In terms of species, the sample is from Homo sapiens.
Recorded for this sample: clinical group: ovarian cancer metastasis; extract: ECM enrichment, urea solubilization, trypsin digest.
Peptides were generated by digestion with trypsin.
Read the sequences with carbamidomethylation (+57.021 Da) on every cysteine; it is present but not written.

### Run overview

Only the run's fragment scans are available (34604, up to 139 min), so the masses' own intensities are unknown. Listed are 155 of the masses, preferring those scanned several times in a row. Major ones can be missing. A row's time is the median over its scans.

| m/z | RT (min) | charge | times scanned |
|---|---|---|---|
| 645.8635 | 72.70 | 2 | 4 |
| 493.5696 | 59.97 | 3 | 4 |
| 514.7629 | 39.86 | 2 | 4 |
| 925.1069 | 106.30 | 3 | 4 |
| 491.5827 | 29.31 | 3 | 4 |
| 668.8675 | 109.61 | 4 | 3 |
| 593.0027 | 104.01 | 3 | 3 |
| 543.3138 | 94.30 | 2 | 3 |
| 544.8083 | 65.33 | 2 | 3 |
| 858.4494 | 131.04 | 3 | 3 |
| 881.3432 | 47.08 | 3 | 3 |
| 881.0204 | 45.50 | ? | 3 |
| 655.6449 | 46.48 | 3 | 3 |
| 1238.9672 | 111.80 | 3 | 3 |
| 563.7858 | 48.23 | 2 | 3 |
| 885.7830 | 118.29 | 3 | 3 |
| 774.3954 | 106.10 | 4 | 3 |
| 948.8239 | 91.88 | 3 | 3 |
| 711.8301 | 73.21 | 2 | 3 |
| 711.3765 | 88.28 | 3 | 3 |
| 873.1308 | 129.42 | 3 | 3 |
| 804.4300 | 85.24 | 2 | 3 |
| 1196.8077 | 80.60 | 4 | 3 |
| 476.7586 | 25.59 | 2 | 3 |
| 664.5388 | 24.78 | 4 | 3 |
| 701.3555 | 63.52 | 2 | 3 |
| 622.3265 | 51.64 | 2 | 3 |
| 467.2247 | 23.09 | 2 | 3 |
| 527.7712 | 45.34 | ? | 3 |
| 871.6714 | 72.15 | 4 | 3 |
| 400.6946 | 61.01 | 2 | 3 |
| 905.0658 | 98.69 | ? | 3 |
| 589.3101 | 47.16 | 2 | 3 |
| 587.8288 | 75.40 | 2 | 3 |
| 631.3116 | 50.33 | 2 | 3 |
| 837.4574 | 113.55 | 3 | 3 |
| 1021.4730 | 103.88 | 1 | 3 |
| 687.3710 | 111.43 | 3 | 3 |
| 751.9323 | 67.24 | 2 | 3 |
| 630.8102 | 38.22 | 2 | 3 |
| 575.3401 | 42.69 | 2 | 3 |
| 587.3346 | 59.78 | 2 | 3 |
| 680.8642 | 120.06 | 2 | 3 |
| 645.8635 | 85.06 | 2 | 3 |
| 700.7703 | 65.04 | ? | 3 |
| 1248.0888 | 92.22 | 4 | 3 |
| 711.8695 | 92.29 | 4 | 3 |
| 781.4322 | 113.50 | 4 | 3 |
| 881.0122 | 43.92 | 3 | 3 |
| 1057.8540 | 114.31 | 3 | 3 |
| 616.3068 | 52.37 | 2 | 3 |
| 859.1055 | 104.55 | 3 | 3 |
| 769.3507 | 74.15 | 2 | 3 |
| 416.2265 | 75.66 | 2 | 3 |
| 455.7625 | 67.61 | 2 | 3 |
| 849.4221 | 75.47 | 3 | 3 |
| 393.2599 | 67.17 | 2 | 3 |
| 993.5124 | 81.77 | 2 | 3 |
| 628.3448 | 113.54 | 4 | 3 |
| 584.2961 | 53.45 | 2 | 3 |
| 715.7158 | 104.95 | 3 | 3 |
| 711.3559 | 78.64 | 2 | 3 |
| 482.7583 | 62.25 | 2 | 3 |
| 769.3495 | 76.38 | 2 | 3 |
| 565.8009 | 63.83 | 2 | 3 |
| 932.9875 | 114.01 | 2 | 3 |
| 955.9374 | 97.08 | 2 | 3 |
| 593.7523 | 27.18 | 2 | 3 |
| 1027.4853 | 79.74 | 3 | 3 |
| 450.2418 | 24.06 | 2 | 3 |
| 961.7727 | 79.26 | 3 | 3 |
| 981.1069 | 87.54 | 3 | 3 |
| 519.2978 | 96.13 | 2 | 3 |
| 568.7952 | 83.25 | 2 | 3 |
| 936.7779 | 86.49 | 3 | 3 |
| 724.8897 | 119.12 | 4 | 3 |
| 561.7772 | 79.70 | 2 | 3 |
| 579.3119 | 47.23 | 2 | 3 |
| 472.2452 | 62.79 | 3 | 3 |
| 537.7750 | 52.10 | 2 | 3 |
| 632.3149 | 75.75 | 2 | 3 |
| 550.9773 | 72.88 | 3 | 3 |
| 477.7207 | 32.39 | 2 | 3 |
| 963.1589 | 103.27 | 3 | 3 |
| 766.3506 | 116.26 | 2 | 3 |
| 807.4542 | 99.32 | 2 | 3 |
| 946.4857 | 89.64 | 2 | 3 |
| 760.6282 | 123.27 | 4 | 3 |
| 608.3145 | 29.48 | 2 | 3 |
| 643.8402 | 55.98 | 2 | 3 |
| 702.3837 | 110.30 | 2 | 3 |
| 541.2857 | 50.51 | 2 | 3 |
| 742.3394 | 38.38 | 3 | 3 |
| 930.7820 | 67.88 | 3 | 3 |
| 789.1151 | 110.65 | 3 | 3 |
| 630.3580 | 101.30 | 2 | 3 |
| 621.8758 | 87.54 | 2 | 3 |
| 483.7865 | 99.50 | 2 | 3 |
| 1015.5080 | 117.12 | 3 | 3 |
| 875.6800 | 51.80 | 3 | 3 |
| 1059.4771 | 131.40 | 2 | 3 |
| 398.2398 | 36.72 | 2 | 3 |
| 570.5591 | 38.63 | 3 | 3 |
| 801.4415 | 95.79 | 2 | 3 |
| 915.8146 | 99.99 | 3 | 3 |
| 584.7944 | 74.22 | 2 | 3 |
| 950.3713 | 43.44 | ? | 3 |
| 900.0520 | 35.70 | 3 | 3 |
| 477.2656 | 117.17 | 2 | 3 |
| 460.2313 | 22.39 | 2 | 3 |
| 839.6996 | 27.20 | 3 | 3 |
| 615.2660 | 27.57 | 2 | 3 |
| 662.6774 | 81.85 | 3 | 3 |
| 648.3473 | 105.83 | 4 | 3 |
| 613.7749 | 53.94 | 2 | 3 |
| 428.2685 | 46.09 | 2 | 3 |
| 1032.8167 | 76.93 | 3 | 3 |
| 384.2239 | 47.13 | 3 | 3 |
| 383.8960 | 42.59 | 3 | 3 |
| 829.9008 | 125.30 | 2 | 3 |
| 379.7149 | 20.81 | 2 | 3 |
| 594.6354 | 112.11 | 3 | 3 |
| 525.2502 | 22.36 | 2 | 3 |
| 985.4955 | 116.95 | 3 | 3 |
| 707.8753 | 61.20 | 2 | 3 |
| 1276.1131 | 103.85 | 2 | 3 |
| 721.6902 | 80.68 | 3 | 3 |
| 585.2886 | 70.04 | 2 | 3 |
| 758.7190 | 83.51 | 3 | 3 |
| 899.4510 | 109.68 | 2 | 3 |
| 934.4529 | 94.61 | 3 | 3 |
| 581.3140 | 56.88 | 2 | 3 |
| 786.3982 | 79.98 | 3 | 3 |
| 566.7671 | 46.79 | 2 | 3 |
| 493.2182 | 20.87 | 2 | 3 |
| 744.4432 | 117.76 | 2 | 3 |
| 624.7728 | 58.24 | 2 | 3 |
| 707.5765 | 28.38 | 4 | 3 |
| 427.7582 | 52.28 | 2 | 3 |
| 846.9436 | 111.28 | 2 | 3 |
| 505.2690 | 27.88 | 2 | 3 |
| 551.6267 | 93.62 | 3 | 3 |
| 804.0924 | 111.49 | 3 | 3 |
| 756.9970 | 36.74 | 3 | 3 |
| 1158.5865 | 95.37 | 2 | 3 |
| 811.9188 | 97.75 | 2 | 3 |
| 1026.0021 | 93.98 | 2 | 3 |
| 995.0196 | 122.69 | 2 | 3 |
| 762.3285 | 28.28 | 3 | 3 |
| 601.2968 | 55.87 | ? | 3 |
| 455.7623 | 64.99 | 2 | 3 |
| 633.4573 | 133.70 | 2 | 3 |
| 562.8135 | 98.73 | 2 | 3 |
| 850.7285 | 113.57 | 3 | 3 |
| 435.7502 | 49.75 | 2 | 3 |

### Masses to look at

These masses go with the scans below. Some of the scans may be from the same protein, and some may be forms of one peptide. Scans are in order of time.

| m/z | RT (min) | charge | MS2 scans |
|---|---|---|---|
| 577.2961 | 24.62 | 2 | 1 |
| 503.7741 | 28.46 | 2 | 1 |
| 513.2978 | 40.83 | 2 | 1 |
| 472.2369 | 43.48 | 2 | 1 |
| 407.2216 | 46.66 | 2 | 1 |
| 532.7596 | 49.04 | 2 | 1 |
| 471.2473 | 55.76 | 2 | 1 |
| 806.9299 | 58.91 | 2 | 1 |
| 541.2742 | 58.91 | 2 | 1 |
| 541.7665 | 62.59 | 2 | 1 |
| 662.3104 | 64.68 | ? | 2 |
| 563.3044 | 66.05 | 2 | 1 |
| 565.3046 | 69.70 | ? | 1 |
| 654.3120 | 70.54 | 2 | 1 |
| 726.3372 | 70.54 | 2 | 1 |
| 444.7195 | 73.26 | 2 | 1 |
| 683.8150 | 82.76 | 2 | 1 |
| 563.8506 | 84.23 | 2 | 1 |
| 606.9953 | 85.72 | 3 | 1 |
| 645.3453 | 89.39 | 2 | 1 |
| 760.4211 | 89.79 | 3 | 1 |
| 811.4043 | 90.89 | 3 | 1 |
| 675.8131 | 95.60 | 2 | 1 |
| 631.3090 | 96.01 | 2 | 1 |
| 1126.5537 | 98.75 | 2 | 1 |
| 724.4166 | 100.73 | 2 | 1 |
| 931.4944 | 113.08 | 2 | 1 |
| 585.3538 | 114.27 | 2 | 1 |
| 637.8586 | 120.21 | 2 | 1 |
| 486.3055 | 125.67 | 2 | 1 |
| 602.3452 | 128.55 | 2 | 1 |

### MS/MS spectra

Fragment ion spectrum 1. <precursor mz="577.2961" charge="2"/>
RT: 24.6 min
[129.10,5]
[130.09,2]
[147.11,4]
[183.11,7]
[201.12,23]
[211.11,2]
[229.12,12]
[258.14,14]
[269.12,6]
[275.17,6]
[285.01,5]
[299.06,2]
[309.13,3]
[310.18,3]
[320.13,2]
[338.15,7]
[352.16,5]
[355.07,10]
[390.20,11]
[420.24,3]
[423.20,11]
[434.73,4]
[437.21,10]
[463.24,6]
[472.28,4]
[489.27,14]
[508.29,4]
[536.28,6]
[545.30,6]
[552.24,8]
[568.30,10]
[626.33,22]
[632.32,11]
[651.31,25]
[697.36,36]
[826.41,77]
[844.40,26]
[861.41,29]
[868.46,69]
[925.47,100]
Likeliest peptide: EVVEAHVDQK [very high]
Source protein: Glutamine amidotransferase-like class 1 domain-containing protein 3, mitochondrial (GATD3, P0DPI2)
Peak labels:
ion	m/z
y1	147.11
y2	275.17
y3	390.20
y4	489.27
y5	626.33
y6	697.36
y7	826.41
y8	925.47
y8^2	463.24
b2	229.12
y1-H2O	129.10
y1-NH3	130.09
y2-NH3	258.14
b2-H2O	211.11
b3-H2O	310.18
b8-H2O	861.41
a2	201.12
int EAH	338.15
int HVD	352.16
int AHVD	423.20
int VEAH	437.21

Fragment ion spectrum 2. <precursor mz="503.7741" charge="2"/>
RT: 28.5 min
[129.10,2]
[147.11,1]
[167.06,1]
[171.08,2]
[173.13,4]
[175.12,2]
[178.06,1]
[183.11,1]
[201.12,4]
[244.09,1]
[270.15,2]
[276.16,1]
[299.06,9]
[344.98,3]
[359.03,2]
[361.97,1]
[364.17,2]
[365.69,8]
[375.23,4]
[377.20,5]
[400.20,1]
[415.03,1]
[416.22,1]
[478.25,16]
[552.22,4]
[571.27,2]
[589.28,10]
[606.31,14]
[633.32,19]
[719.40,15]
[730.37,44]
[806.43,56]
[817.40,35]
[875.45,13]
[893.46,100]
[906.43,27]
Likeliest peptide: ISSLQTTEK [very high]
Source protein: Integrin alpha-V (ITGAV, P06756)
Peak labels:
ion	m/z
y1	147.11
y2	276.16
y3	377.20
y4	478.25
y5	606.31
y6	719.40
y7	806.43
y8	893.46
b2	201.12
y1-H2O	129.10
y5-NH3	589.28
y8-H2O	875.45
b2-H2O	183.11
b3-H2O	270.15
a2	173.13
int SSLQ	416.22

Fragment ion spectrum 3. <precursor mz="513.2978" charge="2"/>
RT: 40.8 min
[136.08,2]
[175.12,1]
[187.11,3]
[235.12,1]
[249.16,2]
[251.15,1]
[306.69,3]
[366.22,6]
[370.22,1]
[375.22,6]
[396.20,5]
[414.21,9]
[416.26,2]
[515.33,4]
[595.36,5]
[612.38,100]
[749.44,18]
Likeliest peptide: YLHPVLQR [very high]
Source protein: Beta-1,4-galactosyltransferase 1 (B4GALT1, P15291)
Peak labels:
ion	m/z
y1	175.12
y3	416.26
y4	515.33
y5	612.38
y5^2	306.69
y6	749.44
y6^2	375.22
b3	414.21
y5-NH3	595.36
b3-H2O	396.20
a2	249.16
int HP	235.12
int LH	251.15
imm. Y	136.08

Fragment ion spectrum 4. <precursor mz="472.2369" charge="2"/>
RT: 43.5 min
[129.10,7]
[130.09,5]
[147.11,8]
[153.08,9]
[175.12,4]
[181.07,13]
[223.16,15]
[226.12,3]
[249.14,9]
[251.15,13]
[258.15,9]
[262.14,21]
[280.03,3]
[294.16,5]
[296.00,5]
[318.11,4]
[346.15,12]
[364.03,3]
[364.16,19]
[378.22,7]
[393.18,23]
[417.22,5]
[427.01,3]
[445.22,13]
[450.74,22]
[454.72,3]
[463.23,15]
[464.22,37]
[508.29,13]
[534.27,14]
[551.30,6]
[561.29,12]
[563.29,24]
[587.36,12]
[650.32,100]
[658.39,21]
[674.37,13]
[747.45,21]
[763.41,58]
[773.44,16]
Likeliest peptide: [+43.0058]-HISVAMDK [high]
Source protein: Beta-1,4-galactosyltransferase 1 (B4GALT1, P15291)
Peak labels:
ion	m/z
y1	147.11
y2	262.14
y3	393.18
y4	464.22
y5	563.29
y6	650.32
y7	763.41
b1	181.07
b2	294.16
b5	551.30
y1-H2O	129.10
y1-NH3	130.09
a1	153.08
precursor-H2O^2	463.23
int SVA	258.15
int AMD	318.11

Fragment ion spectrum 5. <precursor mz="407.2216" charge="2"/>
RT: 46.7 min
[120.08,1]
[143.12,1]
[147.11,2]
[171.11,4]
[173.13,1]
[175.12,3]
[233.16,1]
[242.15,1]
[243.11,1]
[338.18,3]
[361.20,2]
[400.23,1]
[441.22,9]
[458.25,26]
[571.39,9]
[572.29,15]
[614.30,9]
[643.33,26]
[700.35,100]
Likeliest peptide: LGANPWR [very high]
Source protein: Platelet glycoprotein Ib beta chain (GP1BB, P13224)
Peak labels:
ion	m/z
y1	175.12
y2	361.20
y3	458.25
y4	572.29
y5	643.33
y6	700.35
b2	171.11
b3	242.15
y3-NH3	441.22
b4-H2O	338.18
a2	143.12
int GAN	243.11

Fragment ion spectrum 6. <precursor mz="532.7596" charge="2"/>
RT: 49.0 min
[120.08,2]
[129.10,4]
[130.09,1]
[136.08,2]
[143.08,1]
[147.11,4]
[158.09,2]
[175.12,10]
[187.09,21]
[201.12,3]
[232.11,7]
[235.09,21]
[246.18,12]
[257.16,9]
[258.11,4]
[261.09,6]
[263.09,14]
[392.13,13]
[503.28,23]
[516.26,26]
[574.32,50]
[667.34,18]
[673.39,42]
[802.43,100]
Likeliest peptide: MMEVAAADVK [very high]
Source protein: Cytosolic non-specific dipeptidase (CNDP2, Q96KP4)
Peak labels:
ion	m/z
y1	147.11
y2	246.18
y5	503.28
y6	574.32
y7	673.39
y8	802.43
b2	263.09
b3	392.13
y1-H2O	129.10
y1-NH3	130.09
a2	235.09
int AA	143.08
int AAD	258.11
int ME	261.09

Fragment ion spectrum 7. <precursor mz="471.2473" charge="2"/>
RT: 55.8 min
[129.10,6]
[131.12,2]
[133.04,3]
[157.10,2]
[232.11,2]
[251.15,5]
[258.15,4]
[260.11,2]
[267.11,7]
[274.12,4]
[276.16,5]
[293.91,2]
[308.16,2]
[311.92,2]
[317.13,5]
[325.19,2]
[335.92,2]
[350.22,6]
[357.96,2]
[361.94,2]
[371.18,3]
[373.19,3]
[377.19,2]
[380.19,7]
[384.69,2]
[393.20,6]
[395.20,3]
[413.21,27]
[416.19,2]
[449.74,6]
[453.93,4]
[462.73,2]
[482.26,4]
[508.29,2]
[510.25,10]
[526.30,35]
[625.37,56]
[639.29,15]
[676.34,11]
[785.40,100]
Likeliest peptide: [+43.0058]-LCVLHEK [high]
Source protein: Albumin (ALB, P02768)
Peak labels:
ion	m/z
y2	276.16
y3	413.21
y4	526.30
y5	625.37
y6	785.40
y6^2	393.20
b1	157.10
b2	317.13
b3	416.19
y2-H2O	258.15
y3-H2O	395.20
y4-H2O	508.29
y6-NH3^2	384.69
a1	129.10
precursor-NH3^2	462.73
int CV-CO	232.11
int LH	251.15
int CV	260.11
int HE	267.11
int VLH	350.22
int CVL	373.19
int LHE	380.19
int CVLH	510.25
imm. C(cam)	133.04

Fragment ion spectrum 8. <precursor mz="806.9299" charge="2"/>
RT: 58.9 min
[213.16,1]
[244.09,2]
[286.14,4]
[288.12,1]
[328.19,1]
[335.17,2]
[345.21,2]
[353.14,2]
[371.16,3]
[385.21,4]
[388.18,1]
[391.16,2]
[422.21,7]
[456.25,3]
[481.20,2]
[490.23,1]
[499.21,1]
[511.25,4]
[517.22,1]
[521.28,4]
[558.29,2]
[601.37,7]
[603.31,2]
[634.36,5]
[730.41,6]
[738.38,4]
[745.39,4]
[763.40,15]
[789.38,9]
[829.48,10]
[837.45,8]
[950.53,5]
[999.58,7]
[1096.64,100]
Likeliest peptide: AN[+0.9840]TTQPGIVEGGQVLK [high]
Source protein: Integrin alpha-V (ITGAV, P06756)
Peak labels:
ion	m/z
y6	601.37
y7	730.41
y8	829.48
y10	999.58
y11	1096.64
b3	288.12
b5	517.22
b4-H2O	371.16
b5-H2O	499.21
int IV	213.16
int EGG	244.09
int VEG	286.14

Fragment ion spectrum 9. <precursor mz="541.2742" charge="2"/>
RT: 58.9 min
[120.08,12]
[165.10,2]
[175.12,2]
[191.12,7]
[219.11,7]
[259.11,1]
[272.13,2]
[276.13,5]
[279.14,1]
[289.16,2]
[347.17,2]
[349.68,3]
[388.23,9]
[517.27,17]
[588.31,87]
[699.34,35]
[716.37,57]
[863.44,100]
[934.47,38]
Likeliest peptide: FAFQAEVNR [very high]
Source protein: Endoplasmin (HSP90B1, P14625)
Peak labels:
ion	m/z
y1	175.12
y2	289.16
y3	388.23
y4	517.27
y5	588.31
y6	716.37
y7	863.44
y8	934.47
b2	219.11
y2-NH3	272.13
y6-NH3	699.34
y6-H2O^2	349.68
a2	191.12
int FQ	276.13
int AFQ	347.17
imm. F	120.08

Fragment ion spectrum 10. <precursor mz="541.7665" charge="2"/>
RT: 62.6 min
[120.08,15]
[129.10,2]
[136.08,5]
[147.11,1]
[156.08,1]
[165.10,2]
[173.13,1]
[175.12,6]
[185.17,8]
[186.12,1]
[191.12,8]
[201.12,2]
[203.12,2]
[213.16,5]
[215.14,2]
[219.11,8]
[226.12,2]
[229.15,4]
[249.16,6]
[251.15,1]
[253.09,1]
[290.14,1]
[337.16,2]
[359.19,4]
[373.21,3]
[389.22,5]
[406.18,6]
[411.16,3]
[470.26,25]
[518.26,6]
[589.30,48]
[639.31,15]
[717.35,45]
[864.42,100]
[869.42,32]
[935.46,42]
Against scan 9, this peptide measures about 0.98 Da heavier. Shared peaks include scan 9's b2 and y1. Moved by the same mass: that scan's y2 to 290.14, y3 to 389.22, y4 to 518.26, y5 to 589.30, y6 to 717.35.
Likeliest peptide: FAFQAEVN[+0.9840]R [very high]
Source protein: Endoplasmin (HSP90B1, P14625)
Peak labels:
ion	m/z
y1	175.12
y2	290.14
y3	389.22
y4	518.26
y5	589.30
y6	717.35
y7	864.42
y8	935.46
b2	219.11
a2	191.12
imm. F	120.08

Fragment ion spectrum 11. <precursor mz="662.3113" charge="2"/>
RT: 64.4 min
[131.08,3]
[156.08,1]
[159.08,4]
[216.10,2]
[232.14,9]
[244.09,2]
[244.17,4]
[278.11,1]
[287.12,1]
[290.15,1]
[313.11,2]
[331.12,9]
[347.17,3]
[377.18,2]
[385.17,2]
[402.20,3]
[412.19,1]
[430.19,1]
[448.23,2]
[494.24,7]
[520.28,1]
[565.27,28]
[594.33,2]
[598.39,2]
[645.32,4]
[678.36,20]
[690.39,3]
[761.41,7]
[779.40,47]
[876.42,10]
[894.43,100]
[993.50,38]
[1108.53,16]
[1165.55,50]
Likeliest peptide: SAGDVDTLAFDGR [very high]
Source protein: Agrin (AGRN, O00468)
Peak labels:
ion	m/z
y2	232.14
y3	347.17
y4	494.24
y5	565.27
y6	678.36
y7	779.40
y8	894.43
y9	993.50
y10	1108.53
y11	1165.55
b2	159.08
b3	216.10
b4	331.12
b5	430.19
y8-H2O	876.42
b4-H2O	313.11
b5-H2O	412.19
a2	131.08
a5	402.20
int AGD	244.09

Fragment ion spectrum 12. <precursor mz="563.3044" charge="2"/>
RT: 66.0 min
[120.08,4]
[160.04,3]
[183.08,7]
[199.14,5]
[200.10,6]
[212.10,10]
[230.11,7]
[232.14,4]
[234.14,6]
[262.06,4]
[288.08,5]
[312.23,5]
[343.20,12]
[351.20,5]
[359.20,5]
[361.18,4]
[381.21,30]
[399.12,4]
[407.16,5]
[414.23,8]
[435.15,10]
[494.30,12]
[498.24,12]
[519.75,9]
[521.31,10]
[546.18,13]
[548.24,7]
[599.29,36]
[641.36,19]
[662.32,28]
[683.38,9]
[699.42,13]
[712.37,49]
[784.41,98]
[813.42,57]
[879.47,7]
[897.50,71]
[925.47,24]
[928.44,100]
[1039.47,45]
Likeliest peptide: [+43.0058]-SVLALTHEGR [moderate]
Source protein: Prostaglandin F2 receptor negative regulator (PTGFRN, Q9P2B2), if the peptide is right
Peak labels:
ion	m/z
y2	232.14
y3	361.18
y4	498.24
y5	599.29
y6	712.37
b2	230.11
b3	343.20
b4	414.23
y8-NH3	879.47
b2-H2O	212.10

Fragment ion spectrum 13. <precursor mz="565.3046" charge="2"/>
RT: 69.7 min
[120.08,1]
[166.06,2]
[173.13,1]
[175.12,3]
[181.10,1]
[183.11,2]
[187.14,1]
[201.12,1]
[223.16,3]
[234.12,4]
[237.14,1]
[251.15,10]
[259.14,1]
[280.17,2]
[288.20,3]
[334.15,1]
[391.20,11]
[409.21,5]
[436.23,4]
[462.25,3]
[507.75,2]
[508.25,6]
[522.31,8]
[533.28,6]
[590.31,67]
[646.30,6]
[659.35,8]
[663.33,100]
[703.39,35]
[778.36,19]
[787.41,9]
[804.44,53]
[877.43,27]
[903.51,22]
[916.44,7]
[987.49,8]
Likeliest peptide: EPVTLGAWTR [very high]
Source protein: Agrin (AGRN, O00468)
Peak labels:
ion	m/z
y1	175.12
y3	462.25
y4	533.28
y5	590.31
y6	703.39
y7	804.44
y8	903.51
y2-NH3	259.14
y7-NH3	787.41
b4-H2O	409.21
int VT-CO	173.13
int VT-H2O	183.11
int VT	201.12

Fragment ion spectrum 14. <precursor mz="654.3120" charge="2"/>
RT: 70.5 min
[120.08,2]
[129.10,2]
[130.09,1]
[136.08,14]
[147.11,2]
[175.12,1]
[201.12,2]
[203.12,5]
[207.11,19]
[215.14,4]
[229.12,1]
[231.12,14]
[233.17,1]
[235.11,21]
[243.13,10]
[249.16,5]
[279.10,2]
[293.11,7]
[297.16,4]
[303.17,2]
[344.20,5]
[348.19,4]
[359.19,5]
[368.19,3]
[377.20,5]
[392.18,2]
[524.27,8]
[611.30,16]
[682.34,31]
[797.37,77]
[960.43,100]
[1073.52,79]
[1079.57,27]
Likeliest peptide: YALYDASFETK [very high]
Source protein: Destrin (DSTN, P60981)
Peak labels:
ion	m/z
y1	147.11
y3	377.20
y4	524.27
y5	611.30
y6	682.34
y7	797.37
y8	960.43
y9	1073.52
b2	235.11
b3	348.19
y1-H2O	129.10
y1-NH3	130.09
y3-H2O	359.19
a2	207.11
int YD	279.10
int LYD	392.18
imm. F	120.08
imm. Y	136.08

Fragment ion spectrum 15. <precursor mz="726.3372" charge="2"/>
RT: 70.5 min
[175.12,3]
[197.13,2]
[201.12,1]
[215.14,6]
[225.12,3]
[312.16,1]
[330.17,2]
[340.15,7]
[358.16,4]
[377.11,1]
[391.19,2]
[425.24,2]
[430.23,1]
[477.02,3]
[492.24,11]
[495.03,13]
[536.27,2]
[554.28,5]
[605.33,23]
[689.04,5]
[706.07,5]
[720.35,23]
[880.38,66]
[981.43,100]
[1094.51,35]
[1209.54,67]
Likeliest peptide: ELDLTCN[+0.9840]ITTDR [very high]
Source protein: Prostaglandin F2 receptor negative regulator (PTGFRN, Q9P2B2)
Peak labels:
ion	m/z
y1	175.12
y3	391.19
y4	492.24
y5	605.33
y6	720.35
y7	880.38
y8	981.43
y9	1094.51
y10	1209.54
b3	358.16
b2-H2O	225.12
b3-H2O	340.15
b5-H2O	554.28
a2	215.14
a3	330.17
int TCN[+0.9840]	377.11

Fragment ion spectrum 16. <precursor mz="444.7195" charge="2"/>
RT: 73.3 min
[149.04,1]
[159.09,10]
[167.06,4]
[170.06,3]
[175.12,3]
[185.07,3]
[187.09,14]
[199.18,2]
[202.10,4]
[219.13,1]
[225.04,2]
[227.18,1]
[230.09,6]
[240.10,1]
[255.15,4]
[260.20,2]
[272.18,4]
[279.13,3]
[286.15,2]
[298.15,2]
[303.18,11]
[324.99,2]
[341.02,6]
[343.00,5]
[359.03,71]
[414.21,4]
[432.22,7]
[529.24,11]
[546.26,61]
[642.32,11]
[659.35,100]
Likeliest peptide: [+43.0058]-WIADGQR [high]
Source protein: tRNA (guanine(10)-N(2))-methyltransferase TRMT11 (TRMT11, Q7Z4G4)
Peak labels:
ion	m/z
y1	175.12
y2	303.18
y5	546.26
y6	659.35
b1	230.09
b4	529.24
y2-NH3	286.15
y6-NH3	642.32
a1	202.10
imm. W	159.09

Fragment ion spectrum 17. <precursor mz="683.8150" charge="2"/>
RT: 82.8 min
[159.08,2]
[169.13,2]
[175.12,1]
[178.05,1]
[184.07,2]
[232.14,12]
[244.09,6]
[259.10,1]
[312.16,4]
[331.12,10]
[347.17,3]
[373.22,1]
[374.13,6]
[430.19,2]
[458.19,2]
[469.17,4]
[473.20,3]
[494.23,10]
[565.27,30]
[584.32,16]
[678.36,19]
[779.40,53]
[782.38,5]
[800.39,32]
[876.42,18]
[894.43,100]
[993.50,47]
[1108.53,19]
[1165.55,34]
Compared with scan 11, the neutral mass is about 43.01 Da heavier. The peaks in common include scan 11's y4, y5, y6, y7, y8, y9, y10 and y11. Shifted by that mass: scan 11's b3 to 259.10, b4 to 374.13, b5 to 473.20.
Likeliest peptide: [+43.0058]-SAGDVDTLAFDGR [high]
Source protein: Agrin (AGRN, O00468)
Peak labels:
ion	m/z
y1	175.12
y2	232.14
y3	347.17
y4	494.23
y5	565.27
y6	678.36
y7	779.40
y8	894.43
y9	993.50
y10	1108.53
y11	1165.55
b3	259.10
b4	374.13
b5	473.20
y8-H2O	876.42
b2-H2O	184.07
int AGD	244.09

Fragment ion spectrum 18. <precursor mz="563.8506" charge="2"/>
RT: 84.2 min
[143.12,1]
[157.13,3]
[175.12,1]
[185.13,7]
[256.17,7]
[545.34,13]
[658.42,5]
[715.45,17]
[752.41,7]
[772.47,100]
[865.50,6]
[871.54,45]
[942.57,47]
Likeliest peptide: ALAVGGLGSIIR [very high]
Source protein: Actin-related protein 2/3 complex subunit 5-like protein (ARPC5L, Q9BPX5)
Peak labels:
ion	m/z
y1	175.12
y5	545.34
y6	658.42
y7	715.45
y8	772.47
y9	871.54
y10	942.57
b2	185.13
b3	256.17
a2	157.13

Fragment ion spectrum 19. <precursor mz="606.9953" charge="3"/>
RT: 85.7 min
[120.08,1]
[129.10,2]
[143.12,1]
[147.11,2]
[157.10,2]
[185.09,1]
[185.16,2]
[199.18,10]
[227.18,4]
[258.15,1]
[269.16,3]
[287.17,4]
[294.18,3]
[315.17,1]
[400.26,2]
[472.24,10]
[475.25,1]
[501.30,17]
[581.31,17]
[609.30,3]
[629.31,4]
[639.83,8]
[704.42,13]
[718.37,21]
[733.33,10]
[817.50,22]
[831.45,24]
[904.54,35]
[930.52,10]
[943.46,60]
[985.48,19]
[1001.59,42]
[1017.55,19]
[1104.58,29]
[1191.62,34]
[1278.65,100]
Likeliest peptide: ILGSGISSSSVLHGMVFK [very high]
Source protein: T-complex protein 1 subunit theta (CCT8, P50990)
Peak labels:
ion	m/z
y1	147.11
y2	294.18
y5	581.31
y6	718.37
y7	831.45
y8	930.52
y9	1017.55
y10	1104.58
y11	1191.62
y12	1278.65
y12^2	639.83
b2	227.18
y1-H2O	129.10
a2	199.18
int LGS	258.15
int LGSG	315.17
imm. F	120.08

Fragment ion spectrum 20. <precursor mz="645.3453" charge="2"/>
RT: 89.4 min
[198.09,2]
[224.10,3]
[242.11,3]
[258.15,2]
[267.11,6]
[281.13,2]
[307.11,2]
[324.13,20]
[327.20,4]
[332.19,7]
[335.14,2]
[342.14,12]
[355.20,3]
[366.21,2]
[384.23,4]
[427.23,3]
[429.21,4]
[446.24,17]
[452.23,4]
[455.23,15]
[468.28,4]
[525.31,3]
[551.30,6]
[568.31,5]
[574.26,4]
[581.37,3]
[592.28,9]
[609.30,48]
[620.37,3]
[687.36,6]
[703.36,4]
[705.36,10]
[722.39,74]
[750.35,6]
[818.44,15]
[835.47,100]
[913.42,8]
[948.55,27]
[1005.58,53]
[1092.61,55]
Likeliest peptide: [+43.0058]-GPSGLLLYNGQK [high]
Source protein: Agrin (AGRN, O00468)
Peak labels:
ion	m/z
y3	332.19
y4	446.24
y5	609.30
y6	722.39
y7	835.47
y8	948.55
y9	1005.58
y10	1092.61
b2	198.09
b4	342.14
b5	455.23
b6	568.31
y2-NH3	258.15
y4-NH3	429.21
y5-NH3	592.28
y6-NH3	705.36
y7-NH3	818.44
b3-H2O	267.11
b4-H2O	324.13
a5	427.23
int PSG-H2O	224.10
int PSG	242.11
int YNG	335.14
int PSGL	355.20
int PSGLL	468.28
int PSGLLL	581.37

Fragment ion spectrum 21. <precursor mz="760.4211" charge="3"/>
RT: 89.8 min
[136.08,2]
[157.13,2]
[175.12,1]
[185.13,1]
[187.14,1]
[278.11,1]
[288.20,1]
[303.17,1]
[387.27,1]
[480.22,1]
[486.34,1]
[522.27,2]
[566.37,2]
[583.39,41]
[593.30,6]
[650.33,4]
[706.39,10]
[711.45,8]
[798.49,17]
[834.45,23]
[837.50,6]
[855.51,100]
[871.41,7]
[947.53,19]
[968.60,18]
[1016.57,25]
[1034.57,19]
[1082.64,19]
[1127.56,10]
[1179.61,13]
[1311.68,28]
Likeliest peptide: AIVDGHLQLSYNLGSQPVVLR [very high]
Source protein: Agrin (AGRN, O00468)
Peak labels:
ion	m/z
y1	175.12
y2	288.20
y3	387.27
y4	486.34
y5	583.39
y6	711.45
y7	798.49
y8	855.51
y9	968.60
y10	1082.64
b2	185.13
b6	593.30
b7	706.39
b8	834.45
b9	947.53
b10	1034.57
b12	1311.68
y8-H2O	837.50
a2	157.13
int YN	278.11
imm. Y	136.08

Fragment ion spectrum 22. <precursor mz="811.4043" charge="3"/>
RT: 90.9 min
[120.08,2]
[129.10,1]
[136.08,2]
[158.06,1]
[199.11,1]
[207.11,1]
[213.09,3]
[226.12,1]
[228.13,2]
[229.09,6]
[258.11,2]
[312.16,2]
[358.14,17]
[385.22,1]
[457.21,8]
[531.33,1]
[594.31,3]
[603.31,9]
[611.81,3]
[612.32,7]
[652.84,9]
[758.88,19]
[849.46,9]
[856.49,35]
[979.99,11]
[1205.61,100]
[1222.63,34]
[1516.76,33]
Likeliest peptide: [+43.0058]-GGAEVQIFAPDVPQMHVIDHTK [low]
Source protein: Glutamine amidotransferase-like class 1 domain-containing protein 3, mitochondrial (GATD3, P0DPI2), if the peptide is right
Peak labels:
ion	m/z
y3	385.22
y7	849.46
y10	1205.61
y10^2	603.31
y11^2	652.84
y13	1516.76
y13^2	758.88
b2	158.06
b3	229.09
b4	358.14
b5	457.21
y1-H2O	129.10
y10-H2O^2	594.31
y17-NH3^2	979.99
int PD	213.09
int PQ	226.12
int VQ	228.13
int GAE	258.11
int PDV	312.16
imm. F	120.08

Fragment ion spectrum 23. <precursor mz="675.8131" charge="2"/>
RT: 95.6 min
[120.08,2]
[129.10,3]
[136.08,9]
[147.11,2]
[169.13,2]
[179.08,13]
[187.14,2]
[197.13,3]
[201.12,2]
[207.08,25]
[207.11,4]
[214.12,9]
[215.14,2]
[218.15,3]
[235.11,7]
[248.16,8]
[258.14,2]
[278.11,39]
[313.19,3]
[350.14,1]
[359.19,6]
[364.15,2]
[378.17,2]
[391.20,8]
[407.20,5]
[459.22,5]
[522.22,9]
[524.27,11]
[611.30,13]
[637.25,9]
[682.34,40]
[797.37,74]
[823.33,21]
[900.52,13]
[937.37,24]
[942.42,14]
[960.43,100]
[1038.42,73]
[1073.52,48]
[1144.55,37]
Relative to scan 14, this peptide measures about 43.00 Da heavier. Shared peaks include that scan's y1, y4, y5, y6, y7, y8 and y9. Moved by the same mass: scan 14's b2 to 278.11, b3 to 391.20.
Likeliest peptide: [+43.0058]-YALYDASFETK [moderate]
Source protein: Destrin (DSTN, P60981), if the peptide is right
Peak labels:
ion	m/z
y1	147.11
y2	248.16
y4	524.27
y5	611.30
y6	682.34
y7	797.37
y8	960.43
y9	1073.52
y10	1144.55
b1	207.08
b2	278.11
b3	391.20
y1-H2O	129.10
y3-H2O	359.19
y8-H2O	942.42
a1	179.08
int SF-CO	207.11
int SF	235.11
int YDA	350.14
int SFE	364.15
int FET	378.17
imm. F	120.08
imm. Y	136.08

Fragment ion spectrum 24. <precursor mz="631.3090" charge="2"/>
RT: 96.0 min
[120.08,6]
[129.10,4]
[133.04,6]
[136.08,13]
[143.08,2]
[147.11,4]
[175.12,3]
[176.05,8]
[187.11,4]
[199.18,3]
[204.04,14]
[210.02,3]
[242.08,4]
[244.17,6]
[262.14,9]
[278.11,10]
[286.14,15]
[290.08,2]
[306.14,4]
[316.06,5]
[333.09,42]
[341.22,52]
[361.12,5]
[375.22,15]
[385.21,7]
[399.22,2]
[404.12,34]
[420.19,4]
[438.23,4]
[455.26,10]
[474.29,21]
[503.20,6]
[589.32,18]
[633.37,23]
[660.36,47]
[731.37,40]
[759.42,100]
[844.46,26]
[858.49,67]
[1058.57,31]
Likeliest peptide: [+43.0058]-CEAVVADVLDK [high]
Source protein: Peroxisomal multifunctional enzyme type 2 (HSD17B4, P51659)
Peak labels:
ion	m/z
y1	147.11
y2	262.14
y3	375.22
y4	474.29
y5	589.32
y6	660.36
y7	759.42
y8	858.49
y10	1058.57
b1	204.04
b2	333.09
b3	404.12
b4	503.20
y1-H2O	129.10
a1	176.05
int VAD	286.14
int AVVA	341.22
int VVAD	385.21
int EAVV	399.22
imm. C(cam)	133.04

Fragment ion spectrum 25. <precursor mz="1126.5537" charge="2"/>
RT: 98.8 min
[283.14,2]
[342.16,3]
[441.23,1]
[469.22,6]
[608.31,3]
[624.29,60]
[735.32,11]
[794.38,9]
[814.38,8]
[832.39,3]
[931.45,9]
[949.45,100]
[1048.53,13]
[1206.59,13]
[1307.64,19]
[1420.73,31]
Likeliest peptide: FDTGSGPAVLTSAVPVEPGQWH [high]
Source protein: Agrin (AGRN, O00468)
Peak labels:
ion	m/z
y2	342.16
y5	624.29
y8	949.45
y9	1048.53
y11	1206.59
y12	1307.64
y13	1420.73
b9	832.39
y6-H2O	735.32
y8-H2O	931.45
b9-H2O	814.38
int PGQ	283.14
int PGQW	469.22
int PVEPGQ	608.31

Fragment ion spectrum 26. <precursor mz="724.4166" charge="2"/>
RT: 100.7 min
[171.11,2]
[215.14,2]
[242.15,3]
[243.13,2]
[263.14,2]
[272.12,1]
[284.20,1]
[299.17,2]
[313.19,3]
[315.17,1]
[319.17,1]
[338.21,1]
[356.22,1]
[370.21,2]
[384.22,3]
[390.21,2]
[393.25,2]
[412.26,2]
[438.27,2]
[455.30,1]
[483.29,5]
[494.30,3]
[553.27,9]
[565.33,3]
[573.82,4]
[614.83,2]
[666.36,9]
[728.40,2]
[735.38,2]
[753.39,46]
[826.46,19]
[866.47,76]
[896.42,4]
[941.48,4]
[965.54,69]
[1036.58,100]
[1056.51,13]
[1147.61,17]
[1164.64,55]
Likeliest peptide: VAIQAVLSLYASGR [very high]
Source protein: Actin, cytoplasmic 2 (ACTG1, P63261) (or a close relative)
Peak labels:
ion	m/z
y3	319.17
y4	390.21
y5	553.27
y6	666.36
y7	753.39
y8	866.47
y9	965.54
y10	1036.58
y11	1164.64
b2	171.11
b3	284.20
b4	412.26
b5	483.29
y7-H2O	735.38
y11-NH3	1147.61
y11-H2O^2	573.82
b6-NH3	565.33
a5	455.30
int IQ	242.15
int QAV	299.17
int AIQ	313.19
int AIQA	384.22

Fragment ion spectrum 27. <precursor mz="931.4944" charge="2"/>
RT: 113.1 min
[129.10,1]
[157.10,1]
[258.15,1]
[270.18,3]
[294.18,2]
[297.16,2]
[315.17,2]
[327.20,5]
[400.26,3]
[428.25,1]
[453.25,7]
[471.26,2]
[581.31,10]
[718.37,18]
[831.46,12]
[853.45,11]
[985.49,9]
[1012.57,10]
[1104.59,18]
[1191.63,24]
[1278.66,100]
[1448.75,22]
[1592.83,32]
Relative to scan 19, this peptide measures about 43.01 Da heavier. Recurring here: scan 19's y2, y5, y6, y7, y10, y11 and y12. Moved by the same mass: scan 19's b2 to 270.18.
Likeliest peptide: [+43.0058]-ILGSGISSSSVLHGMVFK [high]
Source protein: T-complex protein 1 subunit theta (CCT8, P50990)
Peak labels:
ion	m/z
y2	294.18
y5	581.31
y6	718.37
y7	831.46
y10	1104.59
y11	1191.63
y12	1278.66
y14	1448.75
y17^2	853.45
b1	157.10
b2	270.18
b3	327.20
b5	471.26
b5-H2O	453.25
a1	129.10
int LGS	258.15
int LGSG	315.17

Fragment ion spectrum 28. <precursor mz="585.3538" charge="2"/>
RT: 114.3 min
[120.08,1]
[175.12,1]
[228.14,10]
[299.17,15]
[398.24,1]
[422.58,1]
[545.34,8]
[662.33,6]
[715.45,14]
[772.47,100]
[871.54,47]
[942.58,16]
Against scan 18, this peptide measures about 43.01 Da heavier. The peaks in common include scan 18's y1, y5, y7, y8, y9 and y10. Moved by the same mass: scan 18's b2 to 228.14, b3 to 299.17.
Likeliest peptide: [+43.0058]-ALAVGGLGSIIR [high]
Source protein: Actin-related protein 2/3 complex subunit 5-like protein (ARPC5L, Q9BPX5)
Peak labels:
ion	m/z
y1	175.12
y5	545.34
y7	715.45
y8	772.47
y9	871.54
y10	942.58
b2	228.14
b3	299.17
b4	398.24

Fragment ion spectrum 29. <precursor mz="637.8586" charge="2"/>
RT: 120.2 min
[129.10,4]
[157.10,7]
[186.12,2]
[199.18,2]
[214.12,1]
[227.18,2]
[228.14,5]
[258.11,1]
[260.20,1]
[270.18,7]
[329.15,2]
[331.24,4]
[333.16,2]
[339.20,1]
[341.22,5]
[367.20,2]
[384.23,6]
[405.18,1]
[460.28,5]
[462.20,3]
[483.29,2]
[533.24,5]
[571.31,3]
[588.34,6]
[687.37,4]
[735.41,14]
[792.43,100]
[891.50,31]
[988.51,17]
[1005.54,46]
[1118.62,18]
Likeliest peptide: [+43.0058]-LLNVGFQEALK [moderate]
Source protein: Beta-1,4-galactosyltransferase 1 (B4GALT1, P15291), if the peptide is right
Peak labels:
ion	m/z
y2	260.20
y3	331.24
y4	460.28
y5	588.34
y6	735.41
y7	792.43
y8	891.50
y9	1005.54
y10	1118.62
b1	157.10
b2	270.18
b3	384.23
b4	483.29
y5-NH3	571.31
y9-NH3	988.51
b3-NH3	367.20
a1	129.10
int NV-CO	186.12
int NV	214.12
int LN	228.14
int QE	258.11
int QEA	329.15
int GFQ	333.16
int FQE	405.18
int GFQE	462.20

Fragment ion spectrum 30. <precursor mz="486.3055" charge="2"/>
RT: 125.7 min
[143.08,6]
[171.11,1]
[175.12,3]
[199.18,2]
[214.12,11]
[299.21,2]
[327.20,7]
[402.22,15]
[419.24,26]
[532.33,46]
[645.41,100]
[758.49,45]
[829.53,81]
Likeliest peptide: [+43.0058]-VAIIIPFR [high]
Source protein: Beta-1,4-galactosyltransferase 1 (B4GALT1, P15291) (or a close relative)
Peak labels:
ion	m/z
y1	175.12
y3	419.24
y4	532.33
y5	645.41
y6	758.49
y7	829.53
b1	143.08
b2	214.12
b3	327.20
y3-NH3	402.22
a3	299.21

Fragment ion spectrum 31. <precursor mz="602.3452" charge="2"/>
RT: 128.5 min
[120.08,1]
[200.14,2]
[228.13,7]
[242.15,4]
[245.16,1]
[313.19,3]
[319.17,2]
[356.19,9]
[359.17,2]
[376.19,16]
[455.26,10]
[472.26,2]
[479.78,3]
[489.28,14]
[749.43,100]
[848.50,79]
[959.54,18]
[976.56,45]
Likeliest peptide: LNGAVIKGFER [high]
Source protein: Alpha-N-acetylgalactosaminide alpha-2,6-sialyltransferase 2 (ST6GALNAC2, Q9UJ37)
Peak labels:
ion	m/z
y6	749.43
y7	848.50
y9	976.56
b2	228.13
b4	356.19
b5	455.26
y9-NH3	959.54
y9-H2O^2	479.78
a2	200.14
imm. F	120.08

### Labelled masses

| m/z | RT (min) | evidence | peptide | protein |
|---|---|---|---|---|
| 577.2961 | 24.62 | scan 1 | EVVEAHVDQK | GATD3 |
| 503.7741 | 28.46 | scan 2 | ISSLQTTEK | ITGAV |
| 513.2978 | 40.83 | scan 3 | YLHPVLQR | B4GALT1 |
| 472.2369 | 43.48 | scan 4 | [+43.0058]-HISVAMDK | B4GALT1 |
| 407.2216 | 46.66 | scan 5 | LGANPWR | GP1BB |
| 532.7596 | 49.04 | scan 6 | MMEVAAADVK | CNDP2 |
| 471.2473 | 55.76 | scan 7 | [+43.0058]-LCVLHEK | ALB |
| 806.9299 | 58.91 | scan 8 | AN[+0.9840]TTQPGIVEGGQVLK | ITGAV |
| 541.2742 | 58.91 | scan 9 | FAFQAEVNR | HSP90B1 |
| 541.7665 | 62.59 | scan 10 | FAFQAEVN[+0.9840]R | HSP90B1 |
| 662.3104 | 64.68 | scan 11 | SAGDVDTLAFDGR | AGRN |
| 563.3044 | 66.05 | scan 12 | [+43.0058]-SVLALTHEGR (uncertain) | PTGFRN, if the peptide is right |
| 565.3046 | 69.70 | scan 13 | EPVTLGAWTR | AGRN |
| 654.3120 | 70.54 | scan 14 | YALYDASFETK | DSTN |
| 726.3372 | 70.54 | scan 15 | ELDLTCN[+0.9840]ITTDR | PTGFRN |
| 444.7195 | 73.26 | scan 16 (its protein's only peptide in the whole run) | [+43.0058]-WIADGQR | TRMT11 (rests on one peptide) |
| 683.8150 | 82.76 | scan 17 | [+43.0058]-SAGDVDTLAFDGR | AGRN |
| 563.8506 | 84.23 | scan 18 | ALAVGGLGSIIR | ARPC5L |
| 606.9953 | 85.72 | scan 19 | ILGSGISSSSVLHGMVFK | CCT8 |
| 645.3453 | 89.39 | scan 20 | [+43.0058]-GPSGLLLYNGQK | AGRN |
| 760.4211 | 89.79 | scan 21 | AIVDGHLQLSYNLGSQPVVLR | AGRN |
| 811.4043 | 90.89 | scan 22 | [+43.0058]-GGAEVQIFAPDVPQMHVIDHTK (only a guess) | GATD3, if the peptide is right |
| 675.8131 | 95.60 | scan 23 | [+43.0058]-YALYDASFETK (uncertain) | DSTN, if the peptide is right |
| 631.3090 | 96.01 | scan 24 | [+43.0058]-CEAVVADVLDK | HSD17B4 |
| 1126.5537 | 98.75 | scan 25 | FDTGSGPAVLTSAVPVEPGQWH | AGRN |
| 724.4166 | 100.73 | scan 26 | VAIQAVLSLYASGR | ACTG1 (or a close relative) |
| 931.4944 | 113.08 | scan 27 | [+43.0058]-ILGSGISSSSVLHGMVFK | CCT8 |
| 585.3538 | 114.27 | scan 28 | [+43.0058]-ALAVGGLGSIIR | ARPC5L |
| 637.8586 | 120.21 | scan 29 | [+43.0058]-LLNVGFQEALK (uncertain) | B4GALT1, if the peptide is right |
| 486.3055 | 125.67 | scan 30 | [+43.0058]-VAIIIPFR | B4GALT1 (or a close relative) |
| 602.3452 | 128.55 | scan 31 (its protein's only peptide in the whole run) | LNGAVIKGFER | ST6GALNAC2 (rests on one peptide) |

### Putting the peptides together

- Scans 2 and 8: 2 peptides of Integrin alpha-V (ITGAV, P06756). These scans cover residues 73-88 and 865-873 of its 1048 residues.
- Scans 3, 4 and 30: 3 peptides of Beta-1,4-galactosyltransferase 1 (B4GALT1, P15291). These scans cover residues 178-185, 197-204 and 268-275 of its 398 residues. 1 of the peptides could also come from a close relative. Scan 29 may belong here too.
- Scans 11, 13, 17, 20, 21 and 25: 5 peptides of Agrin (AGRN, O00468). These scans cover residues 1434-1455, 1672-1683, 1717-1726, 1864-1876 and 1945-1965 of its 2068 residues.